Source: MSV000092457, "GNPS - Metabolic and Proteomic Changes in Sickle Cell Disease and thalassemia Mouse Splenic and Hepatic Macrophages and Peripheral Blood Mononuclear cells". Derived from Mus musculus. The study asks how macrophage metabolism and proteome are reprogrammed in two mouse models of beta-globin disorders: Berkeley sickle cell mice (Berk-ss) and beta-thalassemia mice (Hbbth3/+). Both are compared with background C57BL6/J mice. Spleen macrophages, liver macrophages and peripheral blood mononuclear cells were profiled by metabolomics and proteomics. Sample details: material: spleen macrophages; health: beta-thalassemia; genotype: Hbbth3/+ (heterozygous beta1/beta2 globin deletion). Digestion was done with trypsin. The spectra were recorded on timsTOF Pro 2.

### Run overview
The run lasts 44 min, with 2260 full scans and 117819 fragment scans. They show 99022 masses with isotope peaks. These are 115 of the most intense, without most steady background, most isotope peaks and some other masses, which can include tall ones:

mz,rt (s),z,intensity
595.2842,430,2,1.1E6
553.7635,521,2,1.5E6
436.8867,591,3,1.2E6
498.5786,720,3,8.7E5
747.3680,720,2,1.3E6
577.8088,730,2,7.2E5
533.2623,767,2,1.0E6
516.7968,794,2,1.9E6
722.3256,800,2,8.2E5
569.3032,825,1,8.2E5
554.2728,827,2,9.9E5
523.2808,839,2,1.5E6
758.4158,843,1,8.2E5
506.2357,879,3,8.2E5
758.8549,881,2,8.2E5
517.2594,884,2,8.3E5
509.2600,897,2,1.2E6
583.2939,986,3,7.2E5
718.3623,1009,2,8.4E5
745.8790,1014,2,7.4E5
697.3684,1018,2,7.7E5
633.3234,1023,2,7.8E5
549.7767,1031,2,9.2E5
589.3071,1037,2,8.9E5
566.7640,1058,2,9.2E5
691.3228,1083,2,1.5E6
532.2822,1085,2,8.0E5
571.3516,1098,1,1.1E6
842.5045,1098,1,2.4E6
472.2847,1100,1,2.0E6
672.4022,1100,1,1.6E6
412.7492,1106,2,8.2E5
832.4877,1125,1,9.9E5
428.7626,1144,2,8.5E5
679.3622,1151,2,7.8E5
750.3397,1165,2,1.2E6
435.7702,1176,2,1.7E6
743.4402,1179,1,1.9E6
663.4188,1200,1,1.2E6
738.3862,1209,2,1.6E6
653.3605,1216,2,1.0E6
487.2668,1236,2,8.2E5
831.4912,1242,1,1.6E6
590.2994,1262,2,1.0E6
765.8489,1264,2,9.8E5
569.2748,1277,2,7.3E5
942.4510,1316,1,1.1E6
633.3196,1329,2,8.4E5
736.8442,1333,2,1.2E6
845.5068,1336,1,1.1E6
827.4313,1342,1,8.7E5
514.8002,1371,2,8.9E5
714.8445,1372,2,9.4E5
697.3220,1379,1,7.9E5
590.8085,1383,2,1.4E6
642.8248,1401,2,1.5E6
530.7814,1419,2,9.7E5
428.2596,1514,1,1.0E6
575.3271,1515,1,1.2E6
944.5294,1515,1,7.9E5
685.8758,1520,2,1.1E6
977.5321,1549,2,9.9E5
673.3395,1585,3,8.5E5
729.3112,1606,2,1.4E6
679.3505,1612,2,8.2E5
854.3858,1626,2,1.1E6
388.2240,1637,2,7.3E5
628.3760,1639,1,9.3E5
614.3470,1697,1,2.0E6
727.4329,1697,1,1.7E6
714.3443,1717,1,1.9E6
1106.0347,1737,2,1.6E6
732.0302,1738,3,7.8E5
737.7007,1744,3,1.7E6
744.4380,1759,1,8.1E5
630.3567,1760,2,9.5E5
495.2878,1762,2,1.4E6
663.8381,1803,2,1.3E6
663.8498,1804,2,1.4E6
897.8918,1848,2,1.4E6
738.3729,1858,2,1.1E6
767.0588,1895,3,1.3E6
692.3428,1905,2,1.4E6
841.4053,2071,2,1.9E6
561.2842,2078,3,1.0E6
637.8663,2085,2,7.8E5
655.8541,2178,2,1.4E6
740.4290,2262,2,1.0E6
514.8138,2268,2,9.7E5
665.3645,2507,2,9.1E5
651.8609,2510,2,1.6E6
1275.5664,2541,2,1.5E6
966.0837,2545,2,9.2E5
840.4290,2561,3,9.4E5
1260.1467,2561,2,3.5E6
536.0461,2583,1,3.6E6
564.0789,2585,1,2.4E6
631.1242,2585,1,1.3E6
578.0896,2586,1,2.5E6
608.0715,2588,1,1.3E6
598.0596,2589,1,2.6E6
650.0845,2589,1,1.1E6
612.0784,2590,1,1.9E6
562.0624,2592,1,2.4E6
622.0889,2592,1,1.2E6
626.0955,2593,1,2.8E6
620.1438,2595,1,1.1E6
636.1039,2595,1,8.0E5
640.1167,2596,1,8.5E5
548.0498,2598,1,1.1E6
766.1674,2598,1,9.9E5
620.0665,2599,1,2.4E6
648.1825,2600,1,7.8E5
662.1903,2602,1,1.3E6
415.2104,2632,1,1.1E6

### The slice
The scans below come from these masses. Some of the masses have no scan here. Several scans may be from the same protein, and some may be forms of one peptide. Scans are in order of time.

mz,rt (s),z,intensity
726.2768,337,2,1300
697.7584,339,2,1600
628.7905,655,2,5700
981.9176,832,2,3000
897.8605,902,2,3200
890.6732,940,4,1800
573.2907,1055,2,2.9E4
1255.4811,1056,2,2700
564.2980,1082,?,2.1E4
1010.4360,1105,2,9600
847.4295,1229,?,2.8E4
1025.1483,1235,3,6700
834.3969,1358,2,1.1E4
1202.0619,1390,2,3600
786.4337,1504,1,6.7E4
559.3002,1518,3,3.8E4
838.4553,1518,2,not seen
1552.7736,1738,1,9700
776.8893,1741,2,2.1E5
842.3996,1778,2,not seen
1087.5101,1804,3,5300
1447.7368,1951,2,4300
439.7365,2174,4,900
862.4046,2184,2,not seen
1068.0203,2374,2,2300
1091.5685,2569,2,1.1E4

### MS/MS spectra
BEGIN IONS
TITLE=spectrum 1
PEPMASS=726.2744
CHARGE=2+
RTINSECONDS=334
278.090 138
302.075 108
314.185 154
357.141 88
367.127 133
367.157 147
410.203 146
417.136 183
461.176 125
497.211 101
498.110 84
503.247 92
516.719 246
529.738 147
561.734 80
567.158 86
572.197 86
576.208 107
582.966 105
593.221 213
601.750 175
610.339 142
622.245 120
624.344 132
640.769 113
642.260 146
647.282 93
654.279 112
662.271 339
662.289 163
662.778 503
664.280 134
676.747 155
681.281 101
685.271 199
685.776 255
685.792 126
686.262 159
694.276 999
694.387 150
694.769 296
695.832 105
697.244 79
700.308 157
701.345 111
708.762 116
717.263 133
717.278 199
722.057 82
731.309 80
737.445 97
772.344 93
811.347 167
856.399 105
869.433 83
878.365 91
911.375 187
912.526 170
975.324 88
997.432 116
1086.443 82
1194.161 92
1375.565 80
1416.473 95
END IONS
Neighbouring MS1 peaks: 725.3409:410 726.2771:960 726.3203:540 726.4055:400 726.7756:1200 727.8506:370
Top candidate: no confident match

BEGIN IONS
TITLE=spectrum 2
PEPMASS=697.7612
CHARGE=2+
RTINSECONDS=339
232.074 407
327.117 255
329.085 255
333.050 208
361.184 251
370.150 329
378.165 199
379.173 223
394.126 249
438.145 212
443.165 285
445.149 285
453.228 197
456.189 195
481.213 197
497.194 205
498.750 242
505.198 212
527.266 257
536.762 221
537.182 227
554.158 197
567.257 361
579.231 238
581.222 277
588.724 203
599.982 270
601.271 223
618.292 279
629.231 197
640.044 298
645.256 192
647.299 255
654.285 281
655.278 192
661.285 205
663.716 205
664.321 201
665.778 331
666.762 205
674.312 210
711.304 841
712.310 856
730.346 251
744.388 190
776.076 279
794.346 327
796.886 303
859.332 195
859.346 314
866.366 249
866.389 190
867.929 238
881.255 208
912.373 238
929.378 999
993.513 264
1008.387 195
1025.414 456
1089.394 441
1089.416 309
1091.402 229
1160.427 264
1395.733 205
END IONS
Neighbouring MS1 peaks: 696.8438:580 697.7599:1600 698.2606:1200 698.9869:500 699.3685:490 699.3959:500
Top candidate: MSAC(+57.02)AM(+31.99)GSSTM(+15.99)GR
How sure: 0.40
Not ruled out: something unlisted (0.60)
From: Lamina-associated polypeptide 2, isoforms alpha/zeta (Tmpo, Q61033), if the peptide is right
Marked peaks: y3 at 379.173, y5 at 567.257, y11^2 at 588.724, y6 at 654.285, y7 at 711.304

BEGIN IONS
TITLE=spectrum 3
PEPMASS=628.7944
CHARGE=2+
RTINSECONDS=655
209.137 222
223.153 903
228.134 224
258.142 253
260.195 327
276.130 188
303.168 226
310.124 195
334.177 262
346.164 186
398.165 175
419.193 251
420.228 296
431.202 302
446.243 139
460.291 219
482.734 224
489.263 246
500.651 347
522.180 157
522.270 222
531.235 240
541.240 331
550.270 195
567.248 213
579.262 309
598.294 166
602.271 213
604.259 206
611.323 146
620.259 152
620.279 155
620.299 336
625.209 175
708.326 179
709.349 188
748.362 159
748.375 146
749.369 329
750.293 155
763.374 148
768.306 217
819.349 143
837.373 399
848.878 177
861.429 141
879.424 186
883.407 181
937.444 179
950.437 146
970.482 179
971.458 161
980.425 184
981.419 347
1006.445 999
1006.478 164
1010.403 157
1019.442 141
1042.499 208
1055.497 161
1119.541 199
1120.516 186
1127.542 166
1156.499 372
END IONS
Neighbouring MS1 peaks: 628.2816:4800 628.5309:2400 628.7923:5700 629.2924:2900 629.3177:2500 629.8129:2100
Top candidate: HLEEAQEC(+57.02)LK
How sure: 0.99
From: Centromere/kinetochore protein zw10 homolog (Zw10, O54692)
Marked peaks: a2 at 223.153, y2 at 260.195, b7^2 at 419.193, y3 at 420.228, precursor-NH3^2 at 620.279, b6 at 708.326, y6 at 748.362, b7-H2O at 819.349, b7 at 837.373, y8 at 1006.445, y9 at 1119.541

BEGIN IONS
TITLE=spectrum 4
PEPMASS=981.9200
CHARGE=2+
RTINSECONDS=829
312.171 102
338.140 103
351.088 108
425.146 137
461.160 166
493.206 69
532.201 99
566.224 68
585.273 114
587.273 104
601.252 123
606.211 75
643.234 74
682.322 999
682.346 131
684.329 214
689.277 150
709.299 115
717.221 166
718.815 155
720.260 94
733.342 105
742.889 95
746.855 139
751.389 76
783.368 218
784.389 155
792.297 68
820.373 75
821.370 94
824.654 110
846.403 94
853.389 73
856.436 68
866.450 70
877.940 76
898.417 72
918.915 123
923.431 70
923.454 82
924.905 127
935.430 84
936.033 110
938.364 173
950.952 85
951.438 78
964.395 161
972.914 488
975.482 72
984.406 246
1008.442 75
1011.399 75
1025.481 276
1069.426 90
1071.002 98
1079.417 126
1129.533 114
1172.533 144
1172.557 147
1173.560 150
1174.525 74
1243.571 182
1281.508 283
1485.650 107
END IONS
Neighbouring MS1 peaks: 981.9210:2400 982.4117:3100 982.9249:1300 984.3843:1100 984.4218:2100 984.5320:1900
Top candidate: GGDSGSC(+57.02)VAFQNTPGSEHR
How sure: 0.90
From: Lamina-associated polypeptide 2, isoforms alpha/zeta (Tmpo, Q61033)
Marked peaks: y2 at 312.171, b6 at 461.160, y5 at 585.273, y6 at 682.322, b8 at 720.260, y7 at 783.368, y17^2 at 924.905, b10 at 938.364, precursor-H2O^2 at 972.914, y9-NH3 at 1008.442, y9 at 1025.481, y10 at 1172.533, y11 at 1243.571, b13 at 1281.508, y13-NH3 at 1485.650

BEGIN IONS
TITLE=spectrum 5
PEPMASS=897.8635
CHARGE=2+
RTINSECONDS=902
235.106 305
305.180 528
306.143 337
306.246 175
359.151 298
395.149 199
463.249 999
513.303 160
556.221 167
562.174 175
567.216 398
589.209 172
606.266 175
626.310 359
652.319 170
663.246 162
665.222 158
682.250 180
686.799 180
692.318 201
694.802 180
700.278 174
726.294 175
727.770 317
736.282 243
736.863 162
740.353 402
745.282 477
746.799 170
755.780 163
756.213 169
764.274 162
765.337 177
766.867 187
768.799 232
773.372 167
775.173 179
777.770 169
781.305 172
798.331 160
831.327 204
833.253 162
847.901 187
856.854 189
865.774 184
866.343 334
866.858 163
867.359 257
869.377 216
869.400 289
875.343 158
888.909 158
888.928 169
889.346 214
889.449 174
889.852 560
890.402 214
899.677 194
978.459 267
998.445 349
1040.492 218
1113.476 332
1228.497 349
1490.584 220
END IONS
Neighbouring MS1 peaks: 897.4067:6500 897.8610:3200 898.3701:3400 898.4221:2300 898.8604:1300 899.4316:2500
Top candidate: SFANM(+15.99)DDEENYSAASK
How sure: 0.99
From: Centromere/kinetochore protein zw10 homolog (Zw10, O54692)
Marked peaks: b2 at 235.106, y3 at 305.180, b3 at 306.143, y5 at 463.249, b5 at 567.216, y6 at 626.310, b6-NH3 at 665.222, b6 at 682.250, y13-H2O^2 at 736.282, y7 at 740.353, y13^2 at 745.282, y8 at 869.400, precursor-NH3^2 at 889.346, y9 at 998.445, y10 at 1113.476, y11 at 1228.497

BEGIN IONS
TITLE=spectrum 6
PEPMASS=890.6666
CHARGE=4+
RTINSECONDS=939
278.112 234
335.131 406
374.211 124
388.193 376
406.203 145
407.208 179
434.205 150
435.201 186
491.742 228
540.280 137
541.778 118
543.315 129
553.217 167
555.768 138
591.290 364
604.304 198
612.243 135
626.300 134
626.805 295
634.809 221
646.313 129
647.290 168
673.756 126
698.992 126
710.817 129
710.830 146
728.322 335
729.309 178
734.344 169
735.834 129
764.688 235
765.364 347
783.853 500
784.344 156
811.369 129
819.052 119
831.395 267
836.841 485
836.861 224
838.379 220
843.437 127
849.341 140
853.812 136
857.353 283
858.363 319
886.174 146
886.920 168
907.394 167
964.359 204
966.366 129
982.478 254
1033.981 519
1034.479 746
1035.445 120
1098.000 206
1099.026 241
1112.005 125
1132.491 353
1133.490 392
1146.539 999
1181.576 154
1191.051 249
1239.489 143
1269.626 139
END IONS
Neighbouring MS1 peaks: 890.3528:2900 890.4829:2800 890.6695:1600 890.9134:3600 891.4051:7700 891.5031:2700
Top candidate: DEKPIQAEAQASPGAPINQSGHQDTTGPGSTDAQR
How sure: 0.90
From: Leucine-rich repeat flightless-interacting protein 1 (Lrrfip1, Q3UZ39)
Marked peaks: y3 at 374.211, b9^2 at 491.742, b10^2 at 555.768, b11^2 at 591.290, b12-NH3^2 at 626.300, b12^2 at 634.809, y7 at 734.344, y14^2 at 735.834, y23^3 at 764.688, b7-NH3 at 765.364, y8 at 831.395, b17-H2O^2 at 843.437, precursor-H2O^4 at 886.174, b9 at 982.478, y20^2 at 1033.981, y20^2 M+1 at 1034.479, y22^2 at 1098.000, y23^2 at 1146.539, b11 at 1181.576

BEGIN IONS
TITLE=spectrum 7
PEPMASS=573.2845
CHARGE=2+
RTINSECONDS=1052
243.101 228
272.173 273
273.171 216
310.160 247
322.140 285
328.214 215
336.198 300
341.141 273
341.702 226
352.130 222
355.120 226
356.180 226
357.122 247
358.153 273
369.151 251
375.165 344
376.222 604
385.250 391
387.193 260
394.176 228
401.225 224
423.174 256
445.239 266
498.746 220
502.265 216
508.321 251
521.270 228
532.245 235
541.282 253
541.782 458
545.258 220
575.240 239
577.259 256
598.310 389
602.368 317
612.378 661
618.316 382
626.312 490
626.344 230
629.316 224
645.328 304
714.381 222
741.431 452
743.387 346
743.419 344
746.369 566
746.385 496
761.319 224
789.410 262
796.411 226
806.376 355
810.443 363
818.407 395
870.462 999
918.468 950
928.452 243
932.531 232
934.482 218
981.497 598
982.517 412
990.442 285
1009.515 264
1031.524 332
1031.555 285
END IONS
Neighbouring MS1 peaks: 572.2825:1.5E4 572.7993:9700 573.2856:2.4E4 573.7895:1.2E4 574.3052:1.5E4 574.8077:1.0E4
Top candidate: M(+15.99)QEENIIPR
How sure: 0.70
Not ruled out: something unlisted (0.30)
From: Leucine-rich PPR motif-containing protein, mitochondrial (Lrpprc, Q6PB66), if the peptide is right
Marked peaks: y2 at 272.173, y3 at 385.250, precursor-CH4SO^2 at 541.282, y5 at 612.378, y6 at 741.431, b6 at 761.319, y7 at 870.462, y8-NH3 at 981.497

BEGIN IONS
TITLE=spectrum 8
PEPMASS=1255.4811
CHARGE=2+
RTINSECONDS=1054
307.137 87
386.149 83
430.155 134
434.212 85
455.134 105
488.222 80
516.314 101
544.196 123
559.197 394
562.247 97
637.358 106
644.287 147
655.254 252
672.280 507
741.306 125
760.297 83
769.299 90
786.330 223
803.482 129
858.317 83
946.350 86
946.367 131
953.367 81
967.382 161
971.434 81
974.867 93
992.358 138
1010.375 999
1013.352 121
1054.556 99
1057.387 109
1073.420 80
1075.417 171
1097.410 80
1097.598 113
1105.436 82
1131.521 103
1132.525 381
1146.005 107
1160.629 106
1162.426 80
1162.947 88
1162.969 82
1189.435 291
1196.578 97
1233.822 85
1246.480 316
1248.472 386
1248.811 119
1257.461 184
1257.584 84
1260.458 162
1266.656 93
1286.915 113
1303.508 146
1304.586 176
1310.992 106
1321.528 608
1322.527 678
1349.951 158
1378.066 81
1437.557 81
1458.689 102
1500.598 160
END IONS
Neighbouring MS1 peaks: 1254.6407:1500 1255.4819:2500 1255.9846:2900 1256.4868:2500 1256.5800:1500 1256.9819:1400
Top candidate: DANEELNC(+57.02)QDPDVGDM(+15.99)EEEER
How sure: 0.99
From: Leucine-rich repeat flightless-interacting protein 1 (Lrrfip1, Q3UZ39)
Marked peaks: b4 at 430.155, b5 at 559.197, y4 at 562.247, a6 at 644.287, b6-NH3 at 655.254, b6 at 672.280, b7-NH3 at 769.299, b7 at 786.330, b8 at 946.350, y7 at 953.367, y16-H2O^2 at 967.382, y8-H2O at 992.358, y8 at 1010.375, b9-NH3 at 1057.387, y18^2 at 1105.436, b10 at 1189.435, precursor-H2O^2 at 1246.480, y11-H2O at 1303.508, y11 at 1321.528, y11 M+1 at 1322.527, b13 at 1500.598

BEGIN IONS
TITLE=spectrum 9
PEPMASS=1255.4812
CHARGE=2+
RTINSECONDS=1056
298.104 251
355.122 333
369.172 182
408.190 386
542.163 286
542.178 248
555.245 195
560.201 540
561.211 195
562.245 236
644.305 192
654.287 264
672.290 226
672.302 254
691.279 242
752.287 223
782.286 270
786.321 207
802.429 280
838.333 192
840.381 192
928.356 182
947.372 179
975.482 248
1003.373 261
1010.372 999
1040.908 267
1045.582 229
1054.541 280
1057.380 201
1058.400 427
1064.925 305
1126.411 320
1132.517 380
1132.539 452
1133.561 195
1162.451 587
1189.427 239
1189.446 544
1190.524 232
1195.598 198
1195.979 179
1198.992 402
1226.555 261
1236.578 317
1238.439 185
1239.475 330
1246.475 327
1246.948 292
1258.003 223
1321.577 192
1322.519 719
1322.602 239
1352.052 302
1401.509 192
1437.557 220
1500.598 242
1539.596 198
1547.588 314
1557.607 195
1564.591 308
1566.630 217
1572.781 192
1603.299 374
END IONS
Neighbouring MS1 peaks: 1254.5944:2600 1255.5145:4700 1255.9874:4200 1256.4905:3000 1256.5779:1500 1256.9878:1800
The same precursor as scan 8 and at about the same time. Shared peaks include scan 8's b6, b7, b10, b13, y4 and y8.
Top candidate: DANEELNC(+57.02)QDPDVGDM(+15.99)EEEER
How sure: 0.99
From: Leucine-rich repeat flightless-interacting protein 1 (Lrrfip1, Q3UZ39)
Marked peaks: b5-NH3 at 542.178, y4 at 562.245, b6 at 672.290, y5 at 691.279, b7 at 786.321, y6 at 838.333, b8-H2O at 928.356, y8 at 1010.372, y17^2 at 1040.908, b9-NH3 at 1057.380, y19^2 at 1162.451, b10 at 1189.446, precursor-H2O^2 at 1246.475, precursor-NH3^2 at 1246.948, b12 at 1401.509, b13 at 1500.598, b14-H2O at 1539.596, y13-NH3 at 1547.588, b14 at 1557.607, y13 at 1564.591

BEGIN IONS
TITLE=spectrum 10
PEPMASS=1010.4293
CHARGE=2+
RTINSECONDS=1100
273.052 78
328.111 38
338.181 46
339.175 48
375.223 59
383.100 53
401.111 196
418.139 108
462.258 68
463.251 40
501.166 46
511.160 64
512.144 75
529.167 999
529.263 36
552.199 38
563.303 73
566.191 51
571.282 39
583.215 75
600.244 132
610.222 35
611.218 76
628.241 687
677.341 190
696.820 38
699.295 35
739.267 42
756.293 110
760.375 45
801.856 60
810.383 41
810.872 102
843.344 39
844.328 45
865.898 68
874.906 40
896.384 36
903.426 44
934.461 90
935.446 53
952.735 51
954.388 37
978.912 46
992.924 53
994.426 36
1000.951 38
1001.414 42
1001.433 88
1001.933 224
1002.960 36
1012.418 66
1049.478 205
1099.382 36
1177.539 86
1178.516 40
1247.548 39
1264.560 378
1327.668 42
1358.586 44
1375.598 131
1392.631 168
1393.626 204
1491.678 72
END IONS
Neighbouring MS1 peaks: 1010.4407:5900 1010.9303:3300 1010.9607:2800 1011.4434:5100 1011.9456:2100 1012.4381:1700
Top candidate: C(+39.99)EQQVQSQDQENTSDLK
How sure: 0.75
Not ruled out: something unlisted (0.25)
From: Leucine-rich repeat flightless-interacting protein 1 (Lrrfip1, Q3UZ39), if the peptide is right
Marked peaks: b2 at 273.052, y3 at 375.223, b3-H2O at 383.100, b3 at 401.111, y4 at 462.258, b4-H2O at 511.160, b4-NH3 at 512.144, b4 at 529.167, y5 at 563.303, a5 at 600.244, b5-H2O at 610.222, b5-NH3 at 611.218, b5 at 628.241, y6 at 677.341, y12^2 at 696.820, b6-NH3 at 739.267, b6 at 756.293, y14-NH3^2 at 801.856, y14^2 at 810.383, b7 at 843.344, y15-NH3^2 at 865.898, y8 at 934.461, precursor-H2O^2 at 1001.433, precursor-NH3^2 at 1001.933, y9 at 1049.478, y10 at 1177.539, y11-NH3 at 1247.548, y11 at 1264.560, y12-NH3 at 1375.598, y12 at 1392.631, y12 M+1 at 1393.626, y13 at 1491.678

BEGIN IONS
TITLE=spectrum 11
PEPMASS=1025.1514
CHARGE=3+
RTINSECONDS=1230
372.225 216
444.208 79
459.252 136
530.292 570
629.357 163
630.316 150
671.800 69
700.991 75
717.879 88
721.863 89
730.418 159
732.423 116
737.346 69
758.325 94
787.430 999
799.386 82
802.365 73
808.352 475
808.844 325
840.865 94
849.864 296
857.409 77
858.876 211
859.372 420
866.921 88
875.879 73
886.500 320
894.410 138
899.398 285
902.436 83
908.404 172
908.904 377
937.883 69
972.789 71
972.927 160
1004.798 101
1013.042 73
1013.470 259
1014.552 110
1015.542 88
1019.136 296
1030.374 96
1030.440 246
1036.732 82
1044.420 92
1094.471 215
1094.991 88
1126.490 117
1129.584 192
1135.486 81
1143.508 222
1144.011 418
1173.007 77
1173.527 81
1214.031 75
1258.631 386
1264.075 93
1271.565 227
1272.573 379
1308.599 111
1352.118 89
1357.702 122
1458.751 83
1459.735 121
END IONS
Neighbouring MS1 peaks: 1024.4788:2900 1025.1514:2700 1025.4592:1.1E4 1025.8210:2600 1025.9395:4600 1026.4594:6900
Top candidate: GTGGNQREDEVQAGDTTVEDQVGTVASGPAK
How sure: 0.99
From: Leucine-rich repeat flightless-interacting protein 1 (Lrrfip1, Q3UZ39)
Marked peaks: y4 at 372.225, y5 at 459.252, y6 at 530.292, y7 at 629.357, b13^2 at 671.800, y8 at 730.418, y9 at 787.430, b16^2 at 808.352, b17-H2O^2 at 849.864, y18-H2O^2 at 857.409, b17^2 at 858.876, b17^2 M+1 at 859.372, y10 at 886.500, b18-H2O^2 at 899.398, b18^2 at 908.404, b19^2 at 972.927, y11 at 1014.552, precursor-H2O^3 at 1019.136, b20^2 at 1030.440, b10 at 1044.420, b21^2 at 1094.471, b11-NH3 at 1126.490, y12 at 1129.584, b22-NH3^2 at 1135.486, b11 at 1143.508, b22^2 at 1144.011, b24-H2O^2 at 1214.031, y13 at 1258.631, b25-NH3^2 at 1264.075, b12 at 1271.565, b25^2 at 1272.573, y14 at 1357.702, y15 at 1458.751

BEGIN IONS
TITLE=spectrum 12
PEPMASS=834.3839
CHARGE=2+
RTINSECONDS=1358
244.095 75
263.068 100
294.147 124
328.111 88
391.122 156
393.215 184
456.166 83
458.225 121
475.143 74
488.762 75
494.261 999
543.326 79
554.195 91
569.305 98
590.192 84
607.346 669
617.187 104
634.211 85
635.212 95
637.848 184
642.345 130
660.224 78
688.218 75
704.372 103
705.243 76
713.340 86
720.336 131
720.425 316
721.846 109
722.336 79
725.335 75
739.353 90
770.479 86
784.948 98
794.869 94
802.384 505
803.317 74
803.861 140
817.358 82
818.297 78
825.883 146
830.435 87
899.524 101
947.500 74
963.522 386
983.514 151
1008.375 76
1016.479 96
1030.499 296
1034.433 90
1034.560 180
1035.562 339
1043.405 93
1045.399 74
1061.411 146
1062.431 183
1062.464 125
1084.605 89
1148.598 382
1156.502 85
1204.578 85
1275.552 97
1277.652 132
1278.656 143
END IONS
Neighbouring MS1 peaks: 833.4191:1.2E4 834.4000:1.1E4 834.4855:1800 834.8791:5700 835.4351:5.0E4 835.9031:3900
Top candidate: AGDM(+15.99)ENAENILTVM(+15.99)K
How sure: 0.99
From: Leucine-rich PPR motif-containing protein, mitochondrial (Lrpprc, Q6PB66)
Marked peaks: b3 at 244.095, int DM(+15.99) at 263.068, y2 at 294.147, b4 at 391.122, y3 at 393.215, y4 at 494.261, y5 at 607.346, b6-NH3 at 617.187, b6 at 634.211, b7-NH3 at 688.218, b7 at 705.243, y6 at 720.425, y7-CH4SO at 770.479, precursor-CH4SO^2 at 802.384, precursor-NH3^2 at 825.883, y8 at 963.522, y9 at 1034.560, b10-H2O at 1043.405, b10 at 1061.411, y10 at 1148.598, b11-H2O at 1156.502, b12 at 1275.552, y11 at 1277.652, y11 M+1 at 1278.656

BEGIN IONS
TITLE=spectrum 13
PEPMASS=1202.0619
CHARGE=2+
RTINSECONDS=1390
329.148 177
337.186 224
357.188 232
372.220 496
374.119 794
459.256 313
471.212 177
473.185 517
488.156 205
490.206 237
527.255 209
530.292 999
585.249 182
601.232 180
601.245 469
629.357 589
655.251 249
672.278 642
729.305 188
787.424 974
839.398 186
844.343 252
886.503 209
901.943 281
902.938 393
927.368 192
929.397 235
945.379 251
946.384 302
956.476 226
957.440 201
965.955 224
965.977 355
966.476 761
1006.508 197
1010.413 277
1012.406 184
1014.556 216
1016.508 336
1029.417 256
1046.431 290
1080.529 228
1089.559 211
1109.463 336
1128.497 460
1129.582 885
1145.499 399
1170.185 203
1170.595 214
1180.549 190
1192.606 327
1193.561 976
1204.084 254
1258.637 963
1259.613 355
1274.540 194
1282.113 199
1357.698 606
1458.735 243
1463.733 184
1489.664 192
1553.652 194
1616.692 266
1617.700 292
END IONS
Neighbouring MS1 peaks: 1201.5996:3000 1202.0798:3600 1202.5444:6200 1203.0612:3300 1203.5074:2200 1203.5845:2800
Against scan 11, the neutral mass is about 670.32 Da lighter. Recurring here: scan 11's y7, y9, y10, y11, y12, y13, y14 and y15. Shifted by that mass: that scan's b11 to 473.185 (b4 here), b12 to 601.245 (b5 here).
Top candidate: EDEVQAGDTTVEDQVGTVASGPAK
How sure: 0.95
From: Leucine-rich repeat flightless-interacting protein 1 (Lrrfip1, Q3UZ39)
Marked peaks: y4 at 372.220, b3 at 374.119, y5 at 459.256, b4 at 473.185, y6 at 530.292, b5 at 601.245, y7 at 629.357, b6-NH3 at 655.251, b6 at 672.278, b7 at 729.305, y9 at 787.424, b8 at 844.343, y10 at 886.503, y19^2 at 901.943, b9-H2O at 927.368, b9 at 945.379, y20-NH3^2 at 957.440, y20^2 at 965.977, y20^2 M+1 at 966.476, y21-H2O^2 at 1006.508, y11 at 1014.556, b10-NH3 at 1029.417, b10 at 1046.431, y12 at 1129.582, b11 at 1145.499, precursor-NH3^2 at 1193.561, y13 at 1258.637, b12 at 1274.540, y14 at 1357.698, y15 at 1458.735, b15 at 1616.692, b15 M+1 at 1617.700

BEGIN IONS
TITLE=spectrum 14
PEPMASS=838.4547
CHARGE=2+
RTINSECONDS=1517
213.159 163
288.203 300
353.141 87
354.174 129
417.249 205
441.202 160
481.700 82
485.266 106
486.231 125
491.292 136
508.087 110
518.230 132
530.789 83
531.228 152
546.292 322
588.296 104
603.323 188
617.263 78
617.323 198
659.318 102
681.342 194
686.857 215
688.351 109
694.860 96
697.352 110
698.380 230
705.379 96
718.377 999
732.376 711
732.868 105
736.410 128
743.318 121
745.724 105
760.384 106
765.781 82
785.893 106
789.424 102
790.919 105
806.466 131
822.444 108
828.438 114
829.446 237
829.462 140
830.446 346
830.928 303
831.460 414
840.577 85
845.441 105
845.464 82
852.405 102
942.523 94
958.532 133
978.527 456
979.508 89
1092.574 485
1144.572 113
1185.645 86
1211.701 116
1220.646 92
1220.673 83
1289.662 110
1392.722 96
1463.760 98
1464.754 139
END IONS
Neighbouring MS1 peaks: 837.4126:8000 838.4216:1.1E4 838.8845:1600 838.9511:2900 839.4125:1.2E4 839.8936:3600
Top candidate: VLAGDKNFITAEELR
How sure: 0.99
From: Alpha-actinin-4 (Actn4, P57780)
Marked peaks: b2 at 213.159, y2 at 288.203, y3 at 417.249, y4 at 546.292, y5 at 617.323, y12-NH3^2 at 688.351, b13^2 at 694.860, b7 at 698.380, y6 at 718.377, y13^2 at 732.376, b8-NH3 at 828.438, precursor-H2O^2 at 829.446, y7 at 831.460, b8 at 845.441, b9 at 958.532, y8 at 978.527, y9 at 1092.574, y10 at 1220.673, y12 at 1392.722, y13 at 1463.760, y13 M+1 at 1464.754

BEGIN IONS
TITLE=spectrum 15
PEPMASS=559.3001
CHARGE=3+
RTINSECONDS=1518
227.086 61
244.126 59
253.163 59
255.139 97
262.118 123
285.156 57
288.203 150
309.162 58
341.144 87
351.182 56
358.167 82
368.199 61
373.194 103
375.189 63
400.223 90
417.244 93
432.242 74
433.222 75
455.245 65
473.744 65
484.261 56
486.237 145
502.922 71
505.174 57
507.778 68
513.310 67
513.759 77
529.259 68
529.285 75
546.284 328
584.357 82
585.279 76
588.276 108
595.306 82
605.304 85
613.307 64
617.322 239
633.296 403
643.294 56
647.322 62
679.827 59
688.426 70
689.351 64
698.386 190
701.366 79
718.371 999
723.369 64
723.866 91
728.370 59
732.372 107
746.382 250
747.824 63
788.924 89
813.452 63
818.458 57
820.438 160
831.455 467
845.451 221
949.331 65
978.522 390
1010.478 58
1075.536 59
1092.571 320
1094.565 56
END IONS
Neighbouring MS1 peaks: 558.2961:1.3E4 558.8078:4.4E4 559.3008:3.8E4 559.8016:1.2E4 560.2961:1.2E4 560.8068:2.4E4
The same neutral mass as scan 14, in a different charge state and at about the same time. The peaks in common include that scan's y3, y4, y5, y6, y7, y8, y9 and y13^2.
Top candidate: VLAGDKNFITAEELR
How sure: 0.99
From: Alpha-actinin-4 (Actn4, P57780)
Marked peaks: int DK at 244.126, int NF at 262.118, y2 at 288.203, y5^2 at 309.162, y6-NH3^2 at 351.182, y3-NH3 at 400.223, y3 at 417.244, y4-NH3 at 529.259, y4 at 546.284, y5 at 617.322, b7 at 698.386, y6 at 718.371, y13-H2O^2 at 723.369, y13-NH3^2 at 723.866, y13^2 at 732.372, y14^2 at 788.924, y7-H2O at 813.452, y7 at 831.455, b8 at 845.451, y8 at 978.522, y9-NH3 at 1075.536, y9 at 1092.571

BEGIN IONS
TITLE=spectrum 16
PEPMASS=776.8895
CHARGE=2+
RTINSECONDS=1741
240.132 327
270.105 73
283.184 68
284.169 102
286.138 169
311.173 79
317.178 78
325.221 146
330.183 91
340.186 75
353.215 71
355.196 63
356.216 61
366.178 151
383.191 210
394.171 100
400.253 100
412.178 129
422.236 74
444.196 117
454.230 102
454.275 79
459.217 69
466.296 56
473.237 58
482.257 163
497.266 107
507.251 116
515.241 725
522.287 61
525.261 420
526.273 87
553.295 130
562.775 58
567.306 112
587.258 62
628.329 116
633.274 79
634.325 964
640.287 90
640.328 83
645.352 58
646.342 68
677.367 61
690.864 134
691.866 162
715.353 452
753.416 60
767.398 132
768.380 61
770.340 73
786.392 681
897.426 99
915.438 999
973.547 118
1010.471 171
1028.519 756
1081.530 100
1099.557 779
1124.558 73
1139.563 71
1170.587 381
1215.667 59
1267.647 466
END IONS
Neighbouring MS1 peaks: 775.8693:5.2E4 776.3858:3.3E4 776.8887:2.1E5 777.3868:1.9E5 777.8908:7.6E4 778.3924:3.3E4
Top candidate: GDLPAALEASIAC(+57.02)HK
How sure: 0.99
From: Leucine-rich PPR motif-containing protein, mitochondrial (Lrpprc, Q6PB66)
Marked peaks: int PAA at 240.132, y2 at 284.169, b3 at 286.138, int LPAA at 353.215, a4 at 355.196, b4 at 383.191, y3 at 444.196, b5 at 454.230, int PAALE at 482.257, b6-H2O at 507.251, y4 at 515.241, b6 at 525.261, int PAALEA at 553.295, y5 at 628.329, y12^2 at 634.325, y13^2 at 690.864, y6 at 715.353, b8 at 767.398, precursor-NH3^2 at 768.380, y7 at 786.392, y8-H2O at 897.426, y8 at 915.438, y9 at 1028.519, y10-H2O at 1081.530, y10 at 1099.557, y11 at 1170.587, y12 at 1267.647

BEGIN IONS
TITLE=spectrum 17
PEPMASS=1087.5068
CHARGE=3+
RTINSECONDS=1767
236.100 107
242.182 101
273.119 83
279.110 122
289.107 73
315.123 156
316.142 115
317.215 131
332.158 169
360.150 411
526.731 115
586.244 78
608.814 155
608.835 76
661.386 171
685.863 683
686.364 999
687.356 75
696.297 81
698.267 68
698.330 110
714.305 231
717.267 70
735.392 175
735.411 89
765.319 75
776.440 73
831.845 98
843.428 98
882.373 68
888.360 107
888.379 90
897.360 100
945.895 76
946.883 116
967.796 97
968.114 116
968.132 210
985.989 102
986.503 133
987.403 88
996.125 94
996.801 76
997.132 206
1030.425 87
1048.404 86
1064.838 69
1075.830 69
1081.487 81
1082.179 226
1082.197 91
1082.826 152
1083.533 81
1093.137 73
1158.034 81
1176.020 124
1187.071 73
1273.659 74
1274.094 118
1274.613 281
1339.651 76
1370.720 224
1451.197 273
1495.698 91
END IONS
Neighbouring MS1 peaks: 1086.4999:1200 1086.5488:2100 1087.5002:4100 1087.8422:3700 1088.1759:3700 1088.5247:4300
Top candidate: ASNSPEQSSC(+57.02)LEGLDSEVPGPTEDLKTDLGK
How sure: 0.90
From: Leucine-rich repeat flightless-interacting protein 1 (Lrrfip1, Q3UZ39)
Marked peaks: b3 at 273.119, y3 at 317.215, a4 at 332.158, b4 at 360.150, b6 at 586.244, y11^2 at 608.835, y6 at 661.386, y13^2 at 685.863, y13^2 M+1 at 686.364, b7-H2O at 696.297, b7 at 714.305, y14^2 at 735.392, y16^2 at 843.428, b9 at 888.379, y19^2 at 985.989, y28^3 at 996.801, y28^3 M+1 at 997.132, b10 at 1048.404, precursor-H2O^3 at 1081.487, y22^2 at 1187.071, y12 at 1273.659, y24^2 at 1274.094, y13 at 1370.720, y27^2 at 1451.197

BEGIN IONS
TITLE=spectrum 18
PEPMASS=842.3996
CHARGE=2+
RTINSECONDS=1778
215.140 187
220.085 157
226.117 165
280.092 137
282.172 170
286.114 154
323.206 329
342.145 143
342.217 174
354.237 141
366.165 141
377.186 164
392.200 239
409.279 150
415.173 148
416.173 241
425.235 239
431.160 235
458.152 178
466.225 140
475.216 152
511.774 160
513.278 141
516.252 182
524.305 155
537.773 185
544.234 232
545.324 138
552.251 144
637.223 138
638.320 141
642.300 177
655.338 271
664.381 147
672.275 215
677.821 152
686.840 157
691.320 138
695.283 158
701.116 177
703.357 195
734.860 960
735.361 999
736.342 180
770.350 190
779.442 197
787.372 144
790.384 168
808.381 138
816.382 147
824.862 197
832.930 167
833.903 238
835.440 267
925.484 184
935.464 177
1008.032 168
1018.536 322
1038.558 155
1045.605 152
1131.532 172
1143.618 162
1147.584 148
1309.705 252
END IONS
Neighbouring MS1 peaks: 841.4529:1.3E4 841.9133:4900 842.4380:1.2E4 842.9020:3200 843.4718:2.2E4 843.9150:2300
Top candidate: SQPDM(+15.99)AIM(+15.99)AVNTFVK
How sure: 0.60
Not ruled out: something unlisted (0.40)
From: AP-1 complex subunit beta-1 (Ap1b1, O35643), if the peptide is right
Marked peaks: y12-NH3^2 at 677.821, y13^2 at 734.860, y13^2 M+1 at 735.361, y14-NH3^2 at 790.384, precursor-NH3^2 at 833.903, y8 at 925.484, y9 at 1038.558, y10-CH4SO at 1045.605

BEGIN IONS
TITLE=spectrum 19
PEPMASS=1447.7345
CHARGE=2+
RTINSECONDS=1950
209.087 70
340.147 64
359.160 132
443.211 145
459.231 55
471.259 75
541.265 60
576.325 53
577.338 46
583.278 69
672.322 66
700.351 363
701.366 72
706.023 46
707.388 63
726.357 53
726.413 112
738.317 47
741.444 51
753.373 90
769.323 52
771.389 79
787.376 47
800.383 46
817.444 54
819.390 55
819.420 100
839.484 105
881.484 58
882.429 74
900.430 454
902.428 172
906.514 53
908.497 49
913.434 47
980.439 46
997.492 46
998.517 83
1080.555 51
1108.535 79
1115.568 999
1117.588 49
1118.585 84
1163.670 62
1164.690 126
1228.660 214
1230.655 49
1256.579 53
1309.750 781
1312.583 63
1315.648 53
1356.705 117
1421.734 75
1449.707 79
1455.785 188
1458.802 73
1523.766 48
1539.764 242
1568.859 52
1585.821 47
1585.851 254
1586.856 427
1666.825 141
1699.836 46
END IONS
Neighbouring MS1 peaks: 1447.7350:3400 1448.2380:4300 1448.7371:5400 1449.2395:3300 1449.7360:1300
Top candidate: ELTQEVAEPEEAIVQIPQAGGENTITK
How sure: 0.90
From: Leucine-rich repeat flightless-interacting protein 1 (Lrrfip1, Q3UZ39)
Marked peaks: int EEAI at 443.211, y5 at 576.325, b5-H2O at 583.278, b6 at 700.351, b7-H2O at 753.373, b7 at 771.389, y8 at 819.420, b8-H2O at 882.429, b8 at 900.430, b9-NH3 at 980.439, b9 at 997.492, b10-H2O at 1108.535, y11 at 1115.568, y12 at 1228.660, y13 at 1356.705, y14 at 1455.785, y15 at 1568.859, b15 at 1666.825

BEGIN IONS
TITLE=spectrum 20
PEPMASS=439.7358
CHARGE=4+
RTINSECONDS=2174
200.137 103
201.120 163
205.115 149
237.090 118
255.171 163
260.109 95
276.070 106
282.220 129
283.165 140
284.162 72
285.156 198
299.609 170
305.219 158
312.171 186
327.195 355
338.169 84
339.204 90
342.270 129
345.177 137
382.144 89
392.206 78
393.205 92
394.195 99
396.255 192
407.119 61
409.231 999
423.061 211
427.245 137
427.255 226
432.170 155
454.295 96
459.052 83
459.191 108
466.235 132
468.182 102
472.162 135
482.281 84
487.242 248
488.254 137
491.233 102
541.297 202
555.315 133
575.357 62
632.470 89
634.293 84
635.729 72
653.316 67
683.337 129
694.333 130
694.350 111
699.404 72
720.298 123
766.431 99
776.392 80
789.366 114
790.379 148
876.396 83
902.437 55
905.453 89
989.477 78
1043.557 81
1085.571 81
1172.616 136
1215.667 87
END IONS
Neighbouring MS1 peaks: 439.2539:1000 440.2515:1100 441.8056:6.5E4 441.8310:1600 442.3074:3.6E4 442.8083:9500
Top candidate: VDIVNLLLSHGADPHR
How sure: 0.90
From: Uncharacterized protein (Rnasel, Q8BIY0)
Marked peaks: y3-NH3 at 392.206, y3 at 409.231, b4 at 427.255, b5 at 541.297, y6-H2O at 634.293, y7 at 789.366, y8 at 876.396, y9 at 989.477, y11 at 1215.667

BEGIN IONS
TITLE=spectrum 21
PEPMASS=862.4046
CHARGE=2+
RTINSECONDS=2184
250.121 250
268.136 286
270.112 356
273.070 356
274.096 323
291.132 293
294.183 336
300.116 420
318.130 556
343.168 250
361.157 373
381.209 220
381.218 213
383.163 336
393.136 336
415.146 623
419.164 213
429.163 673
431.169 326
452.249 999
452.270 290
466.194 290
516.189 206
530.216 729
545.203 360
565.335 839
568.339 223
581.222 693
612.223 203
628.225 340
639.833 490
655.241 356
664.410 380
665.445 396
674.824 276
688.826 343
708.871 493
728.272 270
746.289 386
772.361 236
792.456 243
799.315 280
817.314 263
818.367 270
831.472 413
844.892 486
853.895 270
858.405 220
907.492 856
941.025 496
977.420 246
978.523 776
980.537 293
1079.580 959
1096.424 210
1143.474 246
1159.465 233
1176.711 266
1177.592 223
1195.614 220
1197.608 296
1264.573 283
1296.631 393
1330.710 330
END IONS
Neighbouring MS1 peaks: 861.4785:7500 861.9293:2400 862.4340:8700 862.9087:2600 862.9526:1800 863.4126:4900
Top candidate: (-18.01)-ETTDTDTADQVIASFK
How sure: 0.55
Not ruled out: something unlisted (0.45)
From: Alpha-actinin-4 (Actn4, P57780), if the peptide is right
Marked peaks: y2 at 294.183, int TTD at 318.130, y3 at 381.209, b4 at 429.163, y4 at 452.249, b5 at 530.216, y5 at 565.335, y6 at 664.410, b7-H2O at 728.272, b7 at 746.289, y7 at 792.456, b8-H2O at 799.315, b8 at 817.314, precursor-NH3^2 at 853.895, y8 at 907.492, y9 at 978.523, y10 at 1079.580, b11 at 1159.465, y11-NH3 at 1177.592

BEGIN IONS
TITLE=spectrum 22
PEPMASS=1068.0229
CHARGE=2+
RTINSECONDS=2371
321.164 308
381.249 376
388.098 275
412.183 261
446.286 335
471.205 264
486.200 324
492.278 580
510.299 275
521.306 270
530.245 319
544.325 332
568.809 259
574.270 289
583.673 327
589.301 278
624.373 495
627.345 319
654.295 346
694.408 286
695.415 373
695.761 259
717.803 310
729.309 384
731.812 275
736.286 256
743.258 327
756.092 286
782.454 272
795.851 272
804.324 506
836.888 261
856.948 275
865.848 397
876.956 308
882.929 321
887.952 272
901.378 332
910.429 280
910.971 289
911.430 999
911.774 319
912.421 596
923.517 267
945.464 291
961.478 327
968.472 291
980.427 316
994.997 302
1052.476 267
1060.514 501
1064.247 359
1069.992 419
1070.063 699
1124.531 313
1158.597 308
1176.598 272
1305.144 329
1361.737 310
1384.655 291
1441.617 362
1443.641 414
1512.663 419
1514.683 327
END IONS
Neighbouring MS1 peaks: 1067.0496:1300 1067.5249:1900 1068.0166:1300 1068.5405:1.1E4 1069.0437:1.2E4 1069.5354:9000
Top candidate: EALPVLASAC(+57.02)PGWIC(+57.02)YAEK
How sure: 0.60
Not ruled out: something unlisted (0.40)
From: Cytosolic iron-sulfur assembly component 3 (Ciao3, Q7TMW6), if the peptide is right
Marked peaks: b5-H2O at 492.278, b5 at 510.299, b7 at 694.408, y16^2 at 911.430, y18-NH3^2 at 994.997, y12 at 1441.617, y13 at 1512.663

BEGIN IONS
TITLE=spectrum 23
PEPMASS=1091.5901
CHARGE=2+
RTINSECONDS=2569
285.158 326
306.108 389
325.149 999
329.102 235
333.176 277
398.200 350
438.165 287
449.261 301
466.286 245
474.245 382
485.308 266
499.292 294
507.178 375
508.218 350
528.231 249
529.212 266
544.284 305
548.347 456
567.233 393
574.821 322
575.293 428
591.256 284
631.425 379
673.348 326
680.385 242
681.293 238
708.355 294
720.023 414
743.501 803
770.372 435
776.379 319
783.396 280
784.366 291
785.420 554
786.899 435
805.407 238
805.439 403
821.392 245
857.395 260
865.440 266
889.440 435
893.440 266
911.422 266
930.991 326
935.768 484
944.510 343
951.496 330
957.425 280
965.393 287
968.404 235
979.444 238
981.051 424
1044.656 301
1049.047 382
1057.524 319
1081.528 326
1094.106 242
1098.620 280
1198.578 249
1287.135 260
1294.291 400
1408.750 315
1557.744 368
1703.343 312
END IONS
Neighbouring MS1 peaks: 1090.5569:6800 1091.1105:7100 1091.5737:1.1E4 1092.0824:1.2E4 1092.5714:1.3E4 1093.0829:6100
Top candidate: (-17.03)-QNVVFSSETYSTLIGLLLSK
How sure: 0.60
Not ruled out: something unlisted (0.40)
From: Leucine-rich PPR motif-containing protein, mitochondrial (Lrpprc, Q6PB66), if the peptide is right
Marked peaks: b3 at 325.149, y7 at 743.501, b9-H2O at 957.425, y10 at 1044.656

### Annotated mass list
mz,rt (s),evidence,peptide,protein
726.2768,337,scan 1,no label,-
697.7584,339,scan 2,MSAC(+57.02)AM(+31.99)GSSTM(+15.99)GR (only a guess),"Tmpo, if the peptide is right"
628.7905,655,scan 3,HLEEAQEC(+57.02)LK,Zw10
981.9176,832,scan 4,GGDSGSC(+57.02)VAFQNTPGSEHR,Tmpo
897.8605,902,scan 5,SFANM(+15.99)DDEENYSAASK,Zw10
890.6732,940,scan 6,DEKPIQAEAQASPGAPINQSGHQDTTGPGSTDAQR,Lrrfip1
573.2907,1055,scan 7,M(+15.99)QEENIIPR (uncertain),"Lrpprc, if the peptide is right"
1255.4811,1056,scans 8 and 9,DANEELNC(+57.02)QDPDVGDM(+15.99)EEEER,Lrrfip1
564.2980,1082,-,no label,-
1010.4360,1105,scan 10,C(+39.99)EQQVQSQDQENTSDLK (uncertain),"Lrrfip1, if the peptide is right"
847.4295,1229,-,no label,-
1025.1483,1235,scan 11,GTGGNQREDEVQAGDTTVEDQVGTVASGPAK,Lrrfip1
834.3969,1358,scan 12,AGDM(+15.99)ENAENILTVM(+15.99)K,Lrpprc
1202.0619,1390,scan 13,EDEVQAGDTTVEDQVGTVASGPAK,Lrrfip1
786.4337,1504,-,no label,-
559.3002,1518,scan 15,VLAGDKNFITAEELR,Actn4
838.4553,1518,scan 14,VLAGDKNFITAEELR,Actn4
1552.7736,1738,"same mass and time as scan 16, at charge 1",GDLPAALEASIAC(+57.02)HK,Lrpprc
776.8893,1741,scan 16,GDLPAALEASIAC(+57.02)HK,Lrpprc
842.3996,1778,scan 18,SQPDM(+15.99)AIM(+15.99)AVNTFVK (uncertain),"Ap1b1, if the peptide is right"
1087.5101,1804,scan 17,ASNSPEQSSC(+57.02)LEGLDSEVPGPTEDLKTDLGK,Lrrfip1
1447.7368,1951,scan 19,ELTQEVAEPEEAIVQIPQAGGENTITK,Lrrfip1
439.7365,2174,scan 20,VDIVNLLLSHGADPHR,Rnasel
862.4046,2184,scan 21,(-18.01)-ETTDTDTADQVIASFK (uncertain),"Actn4, if the peptide is right"
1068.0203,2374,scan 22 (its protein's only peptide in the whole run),EALPVLASAC(+57.02)PGWIC(+57.02)YAEK (uncertain),"Ciao3, if the peptide is right (rests on one peptide)"
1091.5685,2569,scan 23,(-17.03)-QNVVFSSETYSTLIGLLLSK (uncertain),"Lrpprc, if the peptide is right"

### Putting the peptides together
- Scans 3 and 5: 2 peptides of Centromere/kinetochore protein zw10 homolog (Zw10, O54692). These scans cover residues 137-146 and 609-624 of its 779 residues.
- Scans 6, 8, 9, 11, 13, 17 and 19: 6 peptides of Leucine-rich repeat flightless-interacting protein 1 (Lrrfip1, Q3UZ39). These scans cover residues 345-375, 402-432, 456-482, 490-524 and 573-593 of its 729 residues. Scan 10 may belong here too.
- Scans 12 and 16: 2 peptides of Leucine-rich PPR motif-containing protein, mitochondrial (Lrpprc, Q6PB66). These scans cover residues 244-258 and 835-849 of its 1392 residues. Scans 7 and 23 may belong here too.